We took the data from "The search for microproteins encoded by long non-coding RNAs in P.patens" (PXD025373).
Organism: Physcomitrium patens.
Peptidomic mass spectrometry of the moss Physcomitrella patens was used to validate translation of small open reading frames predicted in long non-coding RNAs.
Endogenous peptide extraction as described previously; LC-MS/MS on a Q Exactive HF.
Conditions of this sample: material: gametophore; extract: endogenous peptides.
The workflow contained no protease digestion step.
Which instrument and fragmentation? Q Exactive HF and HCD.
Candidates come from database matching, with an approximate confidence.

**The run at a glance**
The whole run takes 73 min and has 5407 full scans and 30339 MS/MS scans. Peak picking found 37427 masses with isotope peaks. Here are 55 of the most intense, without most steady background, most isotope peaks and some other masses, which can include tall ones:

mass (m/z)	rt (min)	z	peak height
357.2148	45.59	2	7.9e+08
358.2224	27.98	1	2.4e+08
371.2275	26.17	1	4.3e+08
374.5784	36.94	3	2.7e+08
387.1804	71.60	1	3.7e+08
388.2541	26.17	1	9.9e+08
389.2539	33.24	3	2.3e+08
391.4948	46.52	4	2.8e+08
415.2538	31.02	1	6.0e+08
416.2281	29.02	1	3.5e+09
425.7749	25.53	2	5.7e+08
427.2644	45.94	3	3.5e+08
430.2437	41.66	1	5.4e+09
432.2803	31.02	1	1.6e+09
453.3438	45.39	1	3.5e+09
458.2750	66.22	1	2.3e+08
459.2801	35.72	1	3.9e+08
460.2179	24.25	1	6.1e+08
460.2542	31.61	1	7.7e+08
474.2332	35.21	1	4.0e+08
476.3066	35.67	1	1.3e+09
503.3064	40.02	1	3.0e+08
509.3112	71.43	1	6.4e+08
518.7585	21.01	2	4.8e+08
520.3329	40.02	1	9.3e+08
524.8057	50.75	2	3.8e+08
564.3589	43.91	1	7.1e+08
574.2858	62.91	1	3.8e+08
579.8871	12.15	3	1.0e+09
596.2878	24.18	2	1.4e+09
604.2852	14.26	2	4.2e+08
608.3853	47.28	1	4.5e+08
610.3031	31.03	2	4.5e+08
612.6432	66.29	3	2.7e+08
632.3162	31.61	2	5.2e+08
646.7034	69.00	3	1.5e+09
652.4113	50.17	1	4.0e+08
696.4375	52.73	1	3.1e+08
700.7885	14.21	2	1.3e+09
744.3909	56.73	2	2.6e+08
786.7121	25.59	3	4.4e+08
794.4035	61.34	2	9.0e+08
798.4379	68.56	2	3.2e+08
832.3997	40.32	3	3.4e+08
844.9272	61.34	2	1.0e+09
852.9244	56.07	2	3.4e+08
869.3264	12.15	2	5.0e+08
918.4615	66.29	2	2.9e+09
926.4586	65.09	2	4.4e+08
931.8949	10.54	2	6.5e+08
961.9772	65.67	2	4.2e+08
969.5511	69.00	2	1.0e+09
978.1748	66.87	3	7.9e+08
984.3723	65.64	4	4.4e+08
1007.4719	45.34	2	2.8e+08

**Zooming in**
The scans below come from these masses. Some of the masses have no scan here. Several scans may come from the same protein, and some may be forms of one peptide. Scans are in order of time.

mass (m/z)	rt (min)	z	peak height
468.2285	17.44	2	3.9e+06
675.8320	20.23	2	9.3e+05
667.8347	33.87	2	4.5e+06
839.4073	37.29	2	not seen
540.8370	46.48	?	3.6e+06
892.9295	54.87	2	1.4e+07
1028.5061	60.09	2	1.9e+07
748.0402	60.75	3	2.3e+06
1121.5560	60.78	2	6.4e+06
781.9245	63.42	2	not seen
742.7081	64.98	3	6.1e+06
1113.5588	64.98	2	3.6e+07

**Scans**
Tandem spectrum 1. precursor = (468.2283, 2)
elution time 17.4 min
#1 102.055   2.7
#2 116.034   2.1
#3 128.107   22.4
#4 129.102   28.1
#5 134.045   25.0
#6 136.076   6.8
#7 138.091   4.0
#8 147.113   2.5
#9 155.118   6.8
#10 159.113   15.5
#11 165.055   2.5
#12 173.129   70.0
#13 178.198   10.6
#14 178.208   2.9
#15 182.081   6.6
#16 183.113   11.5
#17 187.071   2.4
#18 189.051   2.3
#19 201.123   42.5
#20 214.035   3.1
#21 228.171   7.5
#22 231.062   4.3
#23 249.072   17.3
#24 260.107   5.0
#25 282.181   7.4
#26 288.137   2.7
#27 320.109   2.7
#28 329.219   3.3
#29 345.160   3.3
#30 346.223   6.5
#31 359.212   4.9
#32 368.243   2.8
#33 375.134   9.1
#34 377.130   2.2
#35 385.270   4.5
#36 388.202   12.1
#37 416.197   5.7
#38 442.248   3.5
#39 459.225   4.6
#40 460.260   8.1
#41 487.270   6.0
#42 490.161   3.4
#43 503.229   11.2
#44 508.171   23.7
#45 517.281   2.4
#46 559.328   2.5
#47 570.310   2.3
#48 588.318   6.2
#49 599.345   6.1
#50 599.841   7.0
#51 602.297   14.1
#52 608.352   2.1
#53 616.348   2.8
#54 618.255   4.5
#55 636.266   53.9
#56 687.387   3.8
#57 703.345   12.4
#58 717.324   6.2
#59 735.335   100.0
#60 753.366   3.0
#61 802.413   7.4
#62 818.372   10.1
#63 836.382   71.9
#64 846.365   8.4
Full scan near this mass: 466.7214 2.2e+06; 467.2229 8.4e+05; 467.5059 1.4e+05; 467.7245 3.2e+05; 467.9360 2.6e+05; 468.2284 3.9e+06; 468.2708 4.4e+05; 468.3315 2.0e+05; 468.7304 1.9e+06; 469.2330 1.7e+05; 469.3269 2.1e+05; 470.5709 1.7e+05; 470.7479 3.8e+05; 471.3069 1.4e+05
Candidate sequences:
#1 VTVKMGADD (confidence 0.99)
Labelled peaks:
  735.34 y_7
  836.38 y_8
  173.13 a_2
  636.27 y_6
  201.12 b_2
  134.05 y_1
  508.17 y_5
  249.07 y_2
  388.20 int KMGA
  183.11 b_2-H2O
  818.37 y_8-H2O
  375.13 int MGAD
  460.26 int TVKM
  228.17 int VK
  282.18 b_3-H2O
  802.41 b_8
  717.32 y_7-H2O
  260.11 int MGA
  359.21 int VKM
  459.23 precursor-H2O(2+)
  618.26 y_6-H2O
  231.06 y_2-H2O
  687.39 b_7
  490.16 y_5-H2O
  329.22 int TVK
  616.35 b_6
  320.11 y_3
  559.33 b_5
  187.07 int AD
  377.13 y_4
  116.03 y_1-H2O

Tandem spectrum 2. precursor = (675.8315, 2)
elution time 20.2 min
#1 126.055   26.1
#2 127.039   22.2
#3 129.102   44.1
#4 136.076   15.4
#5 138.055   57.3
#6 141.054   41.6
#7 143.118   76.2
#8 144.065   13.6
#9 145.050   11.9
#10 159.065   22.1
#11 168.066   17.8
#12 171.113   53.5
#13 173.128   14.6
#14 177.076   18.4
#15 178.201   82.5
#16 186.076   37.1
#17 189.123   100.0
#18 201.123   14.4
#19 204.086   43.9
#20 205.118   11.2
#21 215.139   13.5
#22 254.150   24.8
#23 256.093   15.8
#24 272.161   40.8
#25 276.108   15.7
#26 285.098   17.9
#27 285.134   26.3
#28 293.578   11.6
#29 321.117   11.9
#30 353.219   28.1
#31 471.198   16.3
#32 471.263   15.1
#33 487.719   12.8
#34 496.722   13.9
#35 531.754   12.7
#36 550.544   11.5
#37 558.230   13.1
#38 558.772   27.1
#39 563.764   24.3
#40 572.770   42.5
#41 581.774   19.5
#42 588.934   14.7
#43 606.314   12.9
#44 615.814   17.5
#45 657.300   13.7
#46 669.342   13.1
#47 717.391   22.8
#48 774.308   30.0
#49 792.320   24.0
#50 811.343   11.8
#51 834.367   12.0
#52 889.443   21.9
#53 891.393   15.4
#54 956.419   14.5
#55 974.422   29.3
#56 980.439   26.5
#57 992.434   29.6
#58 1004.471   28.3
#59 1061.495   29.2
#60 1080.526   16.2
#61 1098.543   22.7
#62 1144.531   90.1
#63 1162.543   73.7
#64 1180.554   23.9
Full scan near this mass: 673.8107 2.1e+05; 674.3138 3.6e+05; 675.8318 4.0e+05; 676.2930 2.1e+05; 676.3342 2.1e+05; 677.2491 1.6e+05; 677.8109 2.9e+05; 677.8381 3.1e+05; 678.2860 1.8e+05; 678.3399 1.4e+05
Candidate sequences:
#1 AVTVKM[Oxidation]GADDGTLG (confidence 0.99)
Labelled peaks:
  189.12 y_2
  1144.53 b_12-H2O
  143.12 a_2
  1162.54 b_12
  171.11 b_2
  572.77 b_12-H2O(2+)
  272.16 b_3
  1061.50 b_11
  1004.47 b_10
  353.22 b_4-H2O
  980.44 y_10
  254.15 b_3-H2O
  1180.55 y_12
  1098.54 b_12-CH4SO
  889.44 b_9
  581.77 b_12(2+)

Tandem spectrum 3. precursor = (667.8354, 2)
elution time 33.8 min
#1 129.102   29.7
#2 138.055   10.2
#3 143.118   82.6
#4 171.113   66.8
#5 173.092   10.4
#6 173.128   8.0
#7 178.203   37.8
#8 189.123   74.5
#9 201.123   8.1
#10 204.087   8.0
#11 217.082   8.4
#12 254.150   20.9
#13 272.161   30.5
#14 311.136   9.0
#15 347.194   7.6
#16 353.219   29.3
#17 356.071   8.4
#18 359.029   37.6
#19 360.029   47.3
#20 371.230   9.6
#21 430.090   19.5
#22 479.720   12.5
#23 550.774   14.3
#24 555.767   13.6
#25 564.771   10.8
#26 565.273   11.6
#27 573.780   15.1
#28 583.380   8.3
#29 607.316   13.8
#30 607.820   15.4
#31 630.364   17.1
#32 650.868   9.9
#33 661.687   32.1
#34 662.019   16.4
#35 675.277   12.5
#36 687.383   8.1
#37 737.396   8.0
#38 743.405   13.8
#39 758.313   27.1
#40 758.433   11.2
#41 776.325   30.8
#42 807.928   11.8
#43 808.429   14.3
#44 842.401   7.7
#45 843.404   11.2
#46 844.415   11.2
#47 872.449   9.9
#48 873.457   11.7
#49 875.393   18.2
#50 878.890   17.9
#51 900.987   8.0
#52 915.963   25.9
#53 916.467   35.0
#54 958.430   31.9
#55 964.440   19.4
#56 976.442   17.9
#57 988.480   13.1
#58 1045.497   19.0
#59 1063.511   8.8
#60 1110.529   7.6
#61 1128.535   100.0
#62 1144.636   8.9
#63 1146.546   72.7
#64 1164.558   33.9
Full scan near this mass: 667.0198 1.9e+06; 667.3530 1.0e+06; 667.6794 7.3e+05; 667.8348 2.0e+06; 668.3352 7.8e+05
Compared with scan 2, the neutral mass is about 15.99 Da lighter. Shared peaks include scan 2's b_2, b_3 and y_2. Moved by the same mass, divided by the ion's charge: scan 2's b_9 to 873.46, b_10 to 988.48, b_11 to 1045.50, b_12 to 1146.55, b_12(2+) to 573.78.
Candidate sequences:
#1 AVTVKMGADDGTLG (confidence 0.99)
Labelled peaks:
  1128.54 b_12-H2O
  143.12 a_2
  189.12 y_2
  1146.55 b_12
  171.11 b_2
  1164.56 y_12
  272.16 b_3
  353.22 b_4-H2O
  254.15 b_3-H2O
  964.44 y_10
  1045.50 b_11
  630.36 b_6
  573.78 b_12(2+)
  988.48 b_10
  873.46 b_9
  565.27 b_12-H2O(2+) isotope
  564.77 b_12-H2O(2+)
  371.23 b_4
  1063.51 y_11
  201.12 int VT
  687.38 b_7
  173.13 int VT-CO
  347.19 y_4

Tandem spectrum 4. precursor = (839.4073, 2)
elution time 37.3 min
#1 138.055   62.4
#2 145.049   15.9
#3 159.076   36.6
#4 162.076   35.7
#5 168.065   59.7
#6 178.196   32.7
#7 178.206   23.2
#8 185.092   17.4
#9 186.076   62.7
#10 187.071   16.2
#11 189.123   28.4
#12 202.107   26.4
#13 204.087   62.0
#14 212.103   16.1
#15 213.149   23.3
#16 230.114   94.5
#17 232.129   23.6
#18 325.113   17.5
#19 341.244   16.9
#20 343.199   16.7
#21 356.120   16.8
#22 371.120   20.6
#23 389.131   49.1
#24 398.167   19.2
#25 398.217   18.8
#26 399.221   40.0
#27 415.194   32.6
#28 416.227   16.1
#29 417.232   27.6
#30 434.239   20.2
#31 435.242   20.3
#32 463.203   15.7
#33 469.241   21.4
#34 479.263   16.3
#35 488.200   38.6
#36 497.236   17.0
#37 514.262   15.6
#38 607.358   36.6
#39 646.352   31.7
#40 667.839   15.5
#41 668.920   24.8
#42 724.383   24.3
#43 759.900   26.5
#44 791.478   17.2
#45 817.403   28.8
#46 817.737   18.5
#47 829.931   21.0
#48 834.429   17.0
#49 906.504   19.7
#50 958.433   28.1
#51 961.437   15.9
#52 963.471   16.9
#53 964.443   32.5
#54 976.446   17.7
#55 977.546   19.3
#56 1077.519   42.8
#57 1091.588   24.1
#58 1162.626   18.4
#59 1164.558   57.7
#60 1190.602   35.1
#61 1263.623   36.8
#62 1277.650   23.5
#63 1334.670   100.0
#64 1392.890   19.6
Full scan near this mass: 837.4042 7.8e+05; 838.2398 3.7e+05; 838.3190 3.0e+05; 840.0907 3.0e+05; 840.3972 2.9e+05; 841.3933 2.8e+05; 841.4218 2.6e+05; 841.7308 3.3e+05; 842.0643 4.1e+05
Against scan 3, this peptide measures about 343.14 Da heavier. The peaks in common include that scan's y_2, y_10 and y_12. Shifted by that mass: scan 3's b_2 to 514.26 (b_6 here).
Candidate sequences:
#1 ASANAVTVKMGADDGTLG (confidence 0.90)
Labelled peaks:
  1334.67 y_14
  230.11 b_3
  1164.56 y_12
  389.13 int DDGT
  1263.62 y_13
  159.08 b_2
  415.19 b_5
  964.44 y_10
  189.12 y_2
  398.17 b_5-NH3
  497.24 b_6-NH3
  212.10 b_3-H2O
  514.26 b_6
  667.84 y_14(2+)

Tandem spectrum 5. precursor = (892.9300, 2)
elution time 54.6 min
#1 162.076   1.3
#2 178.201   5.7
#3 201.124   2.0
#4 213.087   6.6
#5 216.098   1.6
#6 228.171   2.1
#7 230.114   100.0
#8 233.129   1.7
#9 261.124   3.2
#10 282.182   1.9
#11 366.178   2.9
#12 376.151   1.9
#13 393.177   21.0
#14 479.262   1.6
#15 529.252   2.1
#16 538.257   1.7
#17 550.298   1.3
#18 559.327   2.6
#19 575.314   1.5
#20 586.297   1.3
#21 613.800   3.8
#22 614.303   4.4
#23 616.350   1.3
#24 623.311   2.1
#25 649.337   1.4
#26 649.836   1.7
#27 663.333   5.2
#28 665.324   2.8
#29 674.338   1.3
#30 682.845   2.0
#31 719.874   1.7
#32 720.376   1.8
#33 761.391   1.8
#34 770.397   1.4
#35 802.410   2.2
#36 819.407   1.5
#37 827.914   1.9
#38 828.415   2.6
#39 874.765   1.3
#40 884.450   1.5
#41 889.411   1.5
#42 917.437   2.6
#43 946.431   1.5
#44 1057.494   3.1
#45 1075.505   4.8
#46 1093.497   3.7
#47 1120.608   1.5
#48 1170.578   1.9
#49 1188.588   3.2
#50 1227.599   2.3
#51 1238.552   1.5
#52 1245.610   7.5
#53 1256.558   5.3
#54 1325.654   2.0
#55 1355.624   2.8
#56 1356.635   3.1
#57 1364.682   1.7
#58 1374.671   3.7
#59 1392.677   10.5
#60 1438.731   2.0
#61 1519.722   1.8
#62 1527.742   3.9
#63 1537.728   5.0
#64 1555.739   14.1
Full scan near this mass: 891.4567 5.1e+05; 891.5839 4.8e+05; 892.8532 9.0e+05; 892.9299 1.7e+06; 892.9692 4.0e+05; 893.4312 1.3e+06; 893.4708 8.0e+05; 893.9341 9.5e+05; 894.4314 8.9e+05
Relative to scan 1, the neutral mass is about 849.40 Da heavier. Recurring here: that scan's b_2, b_5, b_6 and b_8.
Candidate sequences:
#1 VTVKMGADDGTLGFYPN (confidence 0.99)
Labelled peaks:
  230.11 y_2
  393.18 y_3
  1555.74 b_15
  1392.68 b_14
  1245.61 b_13
  213.09 y_2-NH3
  1537.73 b_15-H2O
  1075.51 b_11
  614.30 b_13-H2O(2+)
  1527.74 a_15
  1374.67 b_14-H2O
  261.12 int YP
  1188.59 b_12
  1057.49 b_11-H2O
  917.44 b_9
  559.33 b_5
  1227.60 b_13-H2O
  802.41 b_8
  623.31 b_13(2+)
  228.17 int VK
  529.25 b_11-H2O(2+)
  201.12 b_2
  282.18 b_3-H2O
  1170.58 b_12-H2O
  376.15 y_3-NH3
  538.26 b_11(2+)
  1364.68 a_14
  233.13 int YP-CO
  616.35 b_6

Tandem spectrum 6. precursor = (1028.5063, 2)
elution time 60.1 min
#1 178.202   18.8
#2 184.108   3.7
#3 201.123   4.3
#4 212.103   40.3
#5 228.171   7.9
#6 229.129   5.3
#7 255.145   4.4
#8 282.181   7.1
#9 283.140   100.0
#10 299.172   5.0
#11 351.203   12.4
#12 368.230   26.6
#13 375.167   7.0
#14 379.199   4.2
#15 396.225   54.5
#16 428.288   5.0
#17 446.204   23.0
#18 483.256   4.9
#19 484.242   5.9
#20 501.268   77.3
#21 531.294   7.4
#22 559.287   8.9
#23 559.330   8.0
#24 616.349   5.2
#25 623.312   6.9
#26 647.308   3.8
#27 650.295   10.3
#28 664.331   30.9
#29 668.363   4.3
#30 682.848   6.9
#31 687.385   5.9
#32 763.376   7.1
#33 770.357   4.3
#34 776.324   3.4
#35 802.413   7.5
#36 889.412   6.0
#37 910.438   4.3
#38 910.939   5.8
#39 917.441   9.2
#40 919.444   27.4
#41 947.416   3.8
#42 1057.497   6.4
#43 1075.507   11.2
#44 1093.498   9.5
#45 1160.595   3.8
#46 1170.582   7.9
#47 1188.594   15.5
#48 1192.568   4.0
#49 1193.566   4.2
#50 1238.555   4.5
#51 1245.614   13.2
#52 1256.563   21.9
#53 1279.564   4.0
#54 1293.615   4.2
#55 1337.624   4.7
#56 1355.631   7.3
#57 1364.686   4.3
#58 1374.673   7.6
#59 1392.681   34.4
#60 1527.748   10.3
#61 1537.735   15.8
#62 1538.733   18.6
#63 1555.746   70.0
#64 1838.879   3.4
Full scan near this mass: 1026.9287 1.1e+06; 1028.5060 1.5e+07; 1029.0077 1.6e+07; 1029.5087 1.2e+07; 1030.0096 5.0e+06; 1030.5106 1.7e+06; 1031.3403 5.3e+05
Against scan 5, the neutral mass is about 271.15 Da heavier. Shared peaks include scan 5's b_8, b_9, b_11, b_12, b_13, b_13(2+), b_14 and b_15. Moved by the same mass: that scan's y_2 to 501.27 (y_5 here), y_3 to 664.33 (y_6 here).
Candidate sequences:
#1 VTVKMGADDGTLGFYPNAIS (confidence 0.99)
Labelled peaks:
  283.14 int PNA
  501.27 y_5
  1555.75 b_15
  396.23 int PNAI
  212.10 int PN
  1392.68 b_14
  664.33 y_6
  919.44 b_18(2+)
  446.20 int YPNA
  1538.73 b_15-NH3
  1537.74 b_15-H2O
  1188.59 b_12
  1245.61 b_13
  1075.51 b_11
  1527.75 a_15
  917.44 b_9
  559.33 b_5
  228.17 int VK
  1170.58 b_12-H2O
  1374.67 b_14-H2O
  802.41 b_8
  282.18 b_3-H2O
  375.17 int YPN
  623.31 b_13(2+)
  1057.50 b_11-H2O
  687.39 b_7
  484.24 y_5-NH3
  910.94 b_18-H2O(2+) isotope
  616.35 b_6
  299.17 int NAI
  428.29 b_4
  483.26 y_5-H2O
  1364.69 a_14
  201.12 b_2
  910.44 b_18-H2O(2+)
  647.31 y_6-NH3
  1160.60 a_12
  184.11 int PN-CO
  1838.88 y_18-NH3

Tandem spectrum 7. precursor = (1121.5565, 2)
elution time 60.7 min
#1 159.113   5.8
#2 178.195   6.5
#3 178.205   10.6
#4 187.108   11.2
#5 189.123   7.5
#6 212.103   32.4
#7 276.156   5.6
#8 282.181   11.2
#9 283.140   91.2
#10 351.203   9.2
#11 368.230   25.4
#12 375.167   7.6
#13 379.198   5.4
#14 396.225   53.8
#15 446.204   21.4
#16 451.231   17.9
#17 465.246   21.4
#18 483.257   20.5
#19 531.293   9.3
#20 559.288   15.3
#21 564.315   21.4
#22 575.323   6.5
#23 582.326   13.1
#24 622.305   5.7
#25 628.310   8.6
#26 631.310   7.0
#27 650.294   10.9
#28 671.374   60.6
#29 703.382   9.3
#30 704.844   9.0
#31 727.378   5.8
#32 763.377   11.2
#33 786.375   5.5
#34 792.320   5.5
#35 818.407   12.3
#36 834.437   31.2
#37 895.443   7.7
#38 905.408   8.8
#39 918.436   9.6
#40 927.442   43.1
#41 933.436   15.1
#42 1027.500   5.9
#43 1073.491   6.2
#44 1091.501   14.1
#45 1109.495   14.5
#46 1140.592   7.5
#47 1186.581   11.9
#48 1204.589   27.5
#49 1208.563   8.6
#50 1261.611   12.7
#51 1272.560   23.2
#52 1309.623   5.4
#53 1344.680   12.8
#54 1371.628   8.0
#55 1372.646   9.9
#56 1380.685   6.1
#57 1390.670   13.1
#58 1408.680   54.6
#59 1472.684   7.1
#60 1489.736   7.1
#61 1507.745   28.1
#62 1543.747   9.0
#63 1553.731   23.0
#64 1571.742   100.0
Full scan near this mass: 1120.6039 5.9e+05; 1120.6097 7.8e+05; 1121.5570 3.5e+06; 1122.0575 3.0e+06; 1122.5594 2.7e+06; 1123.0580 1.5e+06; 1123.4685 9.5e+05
Candidate sequences:
#1 VTVKM[Oxidation]GADDGTLGFYPNAISVA (confidence 0.99)
Labelled peaks:
  1571.74 b_15
  283.14 int PNA
  671.37 y_7
  1408.68 b_14
  396.23 int PNAI
  927.44 b_18(2+)
  212.10 int PN
  834.44 y_8
  1507.75 b_15-CH4SO
  1204.59 b_12
  1553.73 b_15-H2O
  446.20 int YPNA
  483.26 int PNAIS
  933.44 b_9
  1091.50 b_11
  1390.67 b_14-H2O
  582.33 int PNAISV
  1344.68 b_14-CH4SO
  1261.61 b_13
  818.41 b_8
  1186.58 b_12-H2O
  187.11 int SV
  282.18 b_3-H2O
  918.44 b_18-H2O(2+)
  703.38 b_7
  1543.75 a_15
  704.84 b_14(2+)
  375.17 int YPN
  1140.59 b_12-CH4SO
  189.12 y_2
  631.31 b_13(2+)
  575.32 b_5
  1073.49 b_11-H2O
  1380.69 a_14
  1027.50 b_20(2+)
  159.11 int SV-CO
  622.31 b_13-H2O(2+)
  276.16 y_3
  786.38 b_15(2+)

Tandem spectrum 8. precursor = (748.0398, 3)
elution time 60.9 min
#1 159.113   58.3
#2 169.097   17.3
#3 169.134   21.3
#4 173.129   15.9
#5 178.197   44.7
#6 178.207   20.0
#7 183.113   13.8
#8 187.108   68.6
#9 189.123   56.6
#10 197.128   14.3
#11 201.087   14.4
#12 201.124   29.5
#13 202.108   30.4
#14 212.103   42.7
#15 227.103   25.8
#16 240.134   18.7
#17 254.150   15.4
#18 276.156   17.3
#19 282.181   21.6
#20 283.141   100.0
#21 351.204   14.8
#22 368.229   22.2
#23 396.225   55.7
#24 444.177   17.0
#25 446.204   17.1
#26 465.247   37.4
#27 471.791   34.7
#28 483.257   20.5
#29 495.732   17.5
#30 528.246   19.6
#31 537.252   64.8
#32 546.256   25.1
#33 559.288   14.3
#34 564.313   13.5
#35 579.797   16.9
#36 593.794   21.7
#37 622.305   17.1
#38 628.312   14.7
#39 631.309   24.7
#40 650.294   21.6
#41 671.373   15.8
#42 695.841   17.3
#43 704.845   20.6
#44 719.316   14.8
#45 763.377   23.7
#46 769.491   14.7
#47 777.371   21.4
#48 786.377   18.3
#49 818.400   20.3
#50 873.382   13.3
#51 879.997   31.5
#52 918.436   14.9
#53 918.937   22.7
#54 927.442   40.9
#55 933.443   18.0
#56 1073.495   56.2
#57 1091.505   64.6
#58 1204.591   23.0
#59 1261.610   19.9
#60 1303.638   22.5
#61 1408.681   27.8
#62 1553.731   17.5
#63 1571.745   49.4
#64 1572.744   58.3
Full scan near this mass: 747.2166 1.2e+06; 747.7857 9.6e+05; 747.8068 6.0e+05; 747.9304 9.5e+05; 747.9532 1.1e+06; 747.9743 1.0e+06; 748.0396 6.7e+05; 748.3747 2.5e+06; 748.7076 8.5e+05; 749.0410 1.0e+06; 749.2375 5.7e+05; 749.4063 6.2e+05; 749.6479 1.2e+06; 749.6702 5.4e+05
Same neutral mass as scan 7, at another charge and at about the same time. The peaks in common include that scan's b_14, b_14(2+), b_15, b_15(2+), b_18(2+), y_2, y_3 and y_7.
Candidate sequences:
#1 VTVKM[Oxidation]GADDGTLGFYPNAISVA (confidence 0.99)
Labelled peaks:
  283.14 int PNA
  187.11 int SV
  537.25 b_11-H2O(2+)
  1091.51 b_11
  1572.74 b_15 isotope
  159.11 int SV-CO
  189.12 y_2
  1073.50 b_11-H2O
  396.23 int PNAI
  1571.75 b_15
  212.10 int PN
  927.44 b_18(2+)
  201.12 b_2
  1408.68 b_14
  546.26 b_11(2+)
  631.31 b_13(2+)
  1204.59 b_12
  918.94 b_18-NH3(2+)
  593.79 b_12-H2O(2+)
  282.18 b_3-H2O
  777.37 b_15-H2O(2+)
  704.85 b_14(2+)
  483.26 int PNAIS
  1261.61 b_13
  786.38 b_15(2+)
  933.44 b_9
  1553.73 b_15-H2O
  495.73 b_10(2+)
  276.16 y_3
  169.10 int SV-H2O
  695.84 b_14-H2O(2+)
  446.20 int YPNA
  622.31 b_13-H2O(2+)
  173.13 a_2
  671.37 y_7
  918.44 b_18-H2O(2+)
  183.11 b_2-H2O

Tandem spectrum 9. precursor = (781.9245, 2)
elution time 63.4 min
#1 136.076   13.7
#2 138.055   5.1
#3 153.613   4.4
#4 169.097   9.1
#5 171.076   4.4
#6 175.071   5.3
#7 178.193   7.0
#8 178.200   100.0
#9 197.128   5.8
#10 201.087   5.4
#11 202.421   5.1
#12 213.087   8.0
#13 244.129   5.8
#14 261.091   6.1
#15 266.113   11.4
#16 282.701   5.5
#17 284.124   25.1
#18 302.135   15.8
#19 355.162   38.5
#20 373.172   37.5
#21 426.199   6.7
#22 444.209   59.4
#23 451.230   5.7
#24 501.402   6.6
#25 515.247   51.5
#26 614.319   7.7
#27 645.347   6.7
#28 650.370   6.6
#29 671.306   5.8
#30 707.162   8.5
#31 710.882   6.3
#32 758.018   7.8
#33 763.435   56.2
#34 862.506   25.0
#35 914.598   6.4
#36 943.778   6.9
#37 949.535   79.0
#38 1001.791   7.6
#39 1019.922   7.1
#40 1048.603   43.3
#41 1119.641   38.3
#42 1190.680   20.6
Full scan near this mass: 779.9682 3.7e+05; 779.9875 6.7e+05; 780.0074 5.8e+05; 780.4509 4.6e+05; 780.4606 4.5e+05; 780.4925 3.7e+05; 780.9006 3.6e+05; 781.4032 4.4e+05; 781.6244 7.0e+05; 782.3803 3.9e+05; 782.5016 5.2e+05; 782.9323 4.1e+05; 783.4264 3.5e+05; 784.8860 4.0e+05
Candidate sequences:
#1 [Acetyl]-ASTAAAVSVPTFTGLK (confidence 0.99)
Labelled peaks:
  949.54 y_9
  444.21 b_5
  763.44 y_7
  515.25 b_6
  1048.60 y_10
  355.16 b_4-H2O
  1119.64 y_11
  373.17 b_4
  284.12 b_3-H2O
  862.51 y_8
  1190.68 y_12
  302.14 b_3
  614.32 b_7
  426.20 b_5-H2O
  197.13 int VP
  244.13 int TAA
  201.09 b_2

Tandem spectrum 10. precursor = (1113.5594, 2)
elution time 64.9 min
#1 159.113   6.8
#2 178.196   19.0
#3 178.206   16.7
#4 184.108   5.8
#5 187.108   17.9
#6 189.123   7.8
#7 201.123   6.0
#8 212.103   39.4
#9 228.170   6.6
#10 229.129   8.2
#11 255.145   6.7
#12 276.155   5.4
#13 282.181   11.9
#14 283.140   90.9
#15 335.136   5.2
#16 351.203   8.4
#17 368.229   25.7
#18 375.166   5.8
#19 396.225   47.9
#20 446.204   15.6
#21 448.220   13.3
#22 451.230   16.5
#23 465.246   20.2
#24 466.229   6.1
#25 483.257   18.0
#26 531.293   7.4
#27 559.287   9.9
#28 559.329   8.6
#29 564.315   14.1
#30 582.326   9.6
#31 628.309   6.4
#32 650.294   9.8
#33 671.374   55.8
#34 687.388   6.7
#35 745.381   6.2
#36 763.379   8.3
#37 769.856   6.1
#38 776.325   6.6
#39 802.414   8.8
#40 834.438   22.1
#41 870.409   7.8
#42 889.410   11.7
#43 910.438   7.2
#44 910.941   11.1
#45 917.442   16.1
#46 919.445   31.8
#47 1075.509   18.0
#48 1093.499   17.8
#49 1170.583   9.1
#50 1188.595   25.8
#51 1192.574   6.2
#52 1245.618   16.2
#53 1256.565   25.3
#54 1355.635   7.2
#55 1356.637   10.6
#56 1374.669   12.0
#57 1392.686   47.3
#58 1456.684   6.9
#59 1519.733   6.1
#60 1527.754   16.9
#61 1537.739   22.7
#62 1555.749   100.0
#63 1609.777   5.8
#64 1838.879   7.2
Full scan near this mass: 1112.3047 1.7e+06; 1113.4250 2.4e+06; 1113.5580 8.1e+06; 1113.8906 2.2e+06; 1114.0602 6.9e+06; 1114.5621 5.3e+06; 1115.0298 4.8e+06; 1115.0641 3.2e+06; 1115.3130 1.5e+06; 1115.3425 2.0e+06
Relative to scan 8, the neutral mass is about 15.99 Da lighter. Recurring here: scan 8's b_2, y_2, y_3 and y_7. Moved by the same mass: that scan's b_9 to 917.44, b_11 to 1075.51, b_12 to 1188.60, b_13 to 1245.62, b_14 to 1392.69.
Candidate sequences:
#1 VTVKMGADDGTLGFYPNAISVA (confidence 0.99)
Labelled peaks:
  1555.75 b_15
  283.14 int PNA
  671.37 y_7
  396.23 int PNAI
  1392.69 b_14
  212.10 int PN
  919.45 b_18(2+)
  1188.60 b_12
  1537.74 b_15-H2O
  834.44 y_8
  483.26 int PNAIS
  1075.51 b_11
  187.11 int SV
  1527.75 a_15
  1245.62 b_13
  917.44 b_9
  446.20 int YPNA
  1374.67 b_14-H2O
  282.18 b_3-H2O
  910.94 b_18-H2O(2+) isotope
  582.33 int PNAISV
  1170.58 b_12-H2O
  802.41 b_8
  559.33 b_5
  189.12 y_2
  910.44 b_18-H2O(2+)
  159.11 int SV-CO
  687.39 b_7
  228.17 int VK
  201.12 b_2
  184.11 int PN-CO
  375.17 int YPN
  276.16 y_3

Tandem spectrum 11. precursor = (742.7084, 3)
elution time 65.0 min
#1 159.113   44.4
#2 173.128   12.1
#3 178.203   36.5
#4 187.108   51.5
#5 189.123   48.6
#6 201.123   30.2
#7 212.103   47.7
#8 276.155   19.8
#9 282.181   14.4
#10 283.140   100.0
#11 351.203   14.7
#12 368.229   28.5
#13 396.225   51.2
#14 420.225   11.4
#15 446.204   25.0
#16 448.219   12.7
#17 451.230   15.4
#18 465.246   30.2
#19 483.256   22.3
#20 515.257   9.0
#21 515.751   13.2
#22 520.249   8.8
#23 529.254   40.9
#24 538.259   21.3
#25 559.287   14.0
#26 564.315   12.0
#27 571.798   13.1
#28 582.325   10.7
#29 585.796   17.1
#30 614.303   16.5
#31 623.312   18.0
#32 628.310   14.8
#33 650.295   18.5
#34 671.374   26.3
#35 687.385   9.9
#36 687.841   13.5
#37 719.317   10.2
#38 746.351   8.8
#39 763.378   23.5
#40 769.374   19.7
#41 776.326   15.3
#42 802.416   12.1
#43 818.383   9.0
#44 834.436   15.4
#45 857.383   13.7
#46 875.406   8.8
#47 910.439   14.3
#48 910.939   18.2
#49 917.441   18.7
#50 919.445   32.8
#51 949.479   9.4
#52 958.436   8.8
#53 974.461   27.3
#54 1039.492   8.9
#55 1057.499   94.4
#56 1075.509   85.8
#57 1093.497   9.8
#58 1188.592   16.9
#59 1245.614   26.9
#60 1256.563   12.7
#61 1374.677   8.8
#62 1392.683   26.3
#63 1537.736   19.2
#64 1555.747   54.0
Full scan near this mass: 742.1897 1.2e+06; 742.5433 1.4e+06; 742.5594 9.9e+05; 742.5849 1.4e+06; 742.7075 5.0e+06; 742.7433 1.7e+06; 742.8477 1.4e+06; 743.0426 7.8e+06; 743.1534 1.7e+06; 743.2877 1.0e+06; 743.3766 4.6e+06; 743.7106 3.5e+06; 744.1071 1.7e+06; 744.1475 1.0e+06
Same neutral mass as scan 10, at another charge and at about the same time. The peaks in common include scan 10's b_13, b_14, b_15, b_18(2+), y_2, y_3, y_7 and y_8.
Candidate sequences:
#1 VTVKMGADDGTLGFYPNAISVA (confidence 0.99)
Labelled peaks:
  283.14 int PNA
  1057.50 b_11-H2O
  1075.51 b_11
  1555.75 b_15
  187.11 int SV
  396.23 int PNAI
  189.12 y_2
  212.10 int PN
  159.11 int SV-CO
  529.25 b_11-H2O(2+)
  919.45 b_18(2+)
  201.12 b_2
  974.46 b_10
  1245.61 b_13
  671.37 y_7
  1392.68 b_14
  446.20 int YPNA
  483.26 int PNAIS
  538.26 b_11(2+)
  276.16 y_3
  769.37 b_15-H2O(2+)
  1537.74 b_15-H2O
  917.44 b_9
  910.94 b_18-H2O(2+) isotope
  623.31 b_13(2+)
  585.80 b_12-H2O(2+)
  1188.59 b_12
  614.30 b_13-H2O(2+)
  834.44 y_8
  282.18 b_3-H2O
  910.44 b_18-H2O(2+)
  687.84 b_14-H2O(2+)
  802.42 b_8
  173.13 a_2
  582.33 int PNAISV
  687.39 b_7
  818.38 b_16-NH3(2+)
  1374.68 b_14-H2O
  875.41 b_17-NH3(2+)

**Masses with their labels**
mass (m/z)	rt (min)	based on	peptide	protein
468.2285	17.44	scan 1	VTVKMGADD	Plastocyanin (A9RT82)
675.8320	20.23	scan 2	AVTVKM[Oxidation]GADDGTLG	Plastocyanin (A9RT82)
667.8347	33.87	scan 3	AVTVKMGADDGTLG	Plastocyanin (A9RT82)
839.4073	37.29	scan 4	ASANAVTVKMGADDGTLG	Plastocyanin (A9RT82)
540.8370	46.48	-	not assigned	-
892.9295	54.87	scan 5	VTVKMGADDGTLGFYPN	Plastocyanin (A9RT82)
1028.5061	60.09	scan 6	VTVKMGADDGTLGFYPNAIS	Plastocyanin (A9RT82)
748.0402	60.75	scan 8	VTVKM[Oxidation]GADDGTLGFYPNAISVA	Plastocyanin (A9RT82)
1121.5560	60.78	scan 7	VTVKM[Oxidation]GADDGTLGFYPNAISVA	Plastocyanin (A9RT82)
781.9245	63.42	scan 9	[Acetyl]-ASTAAAVSVPTFTGLK	Plastocyanin (A9RT82)
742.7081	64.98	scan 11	VTVKMGADDGTLGFYPNAISVA	Plastocyanin (A9RT82)
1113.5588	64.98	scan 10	VTVKMGADDGTLGFYPNAISVA	Plastocyanin (A9RT82)

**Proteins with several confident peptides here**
- Scans 1, 2, 3, 4, 5, 6, 7, 8, 9, 10 and 11: 7 peptides of Plastocyanin (LOC112274486, A9RT82). These scans cover residues 2-17 and 66-92 of its 167 residues.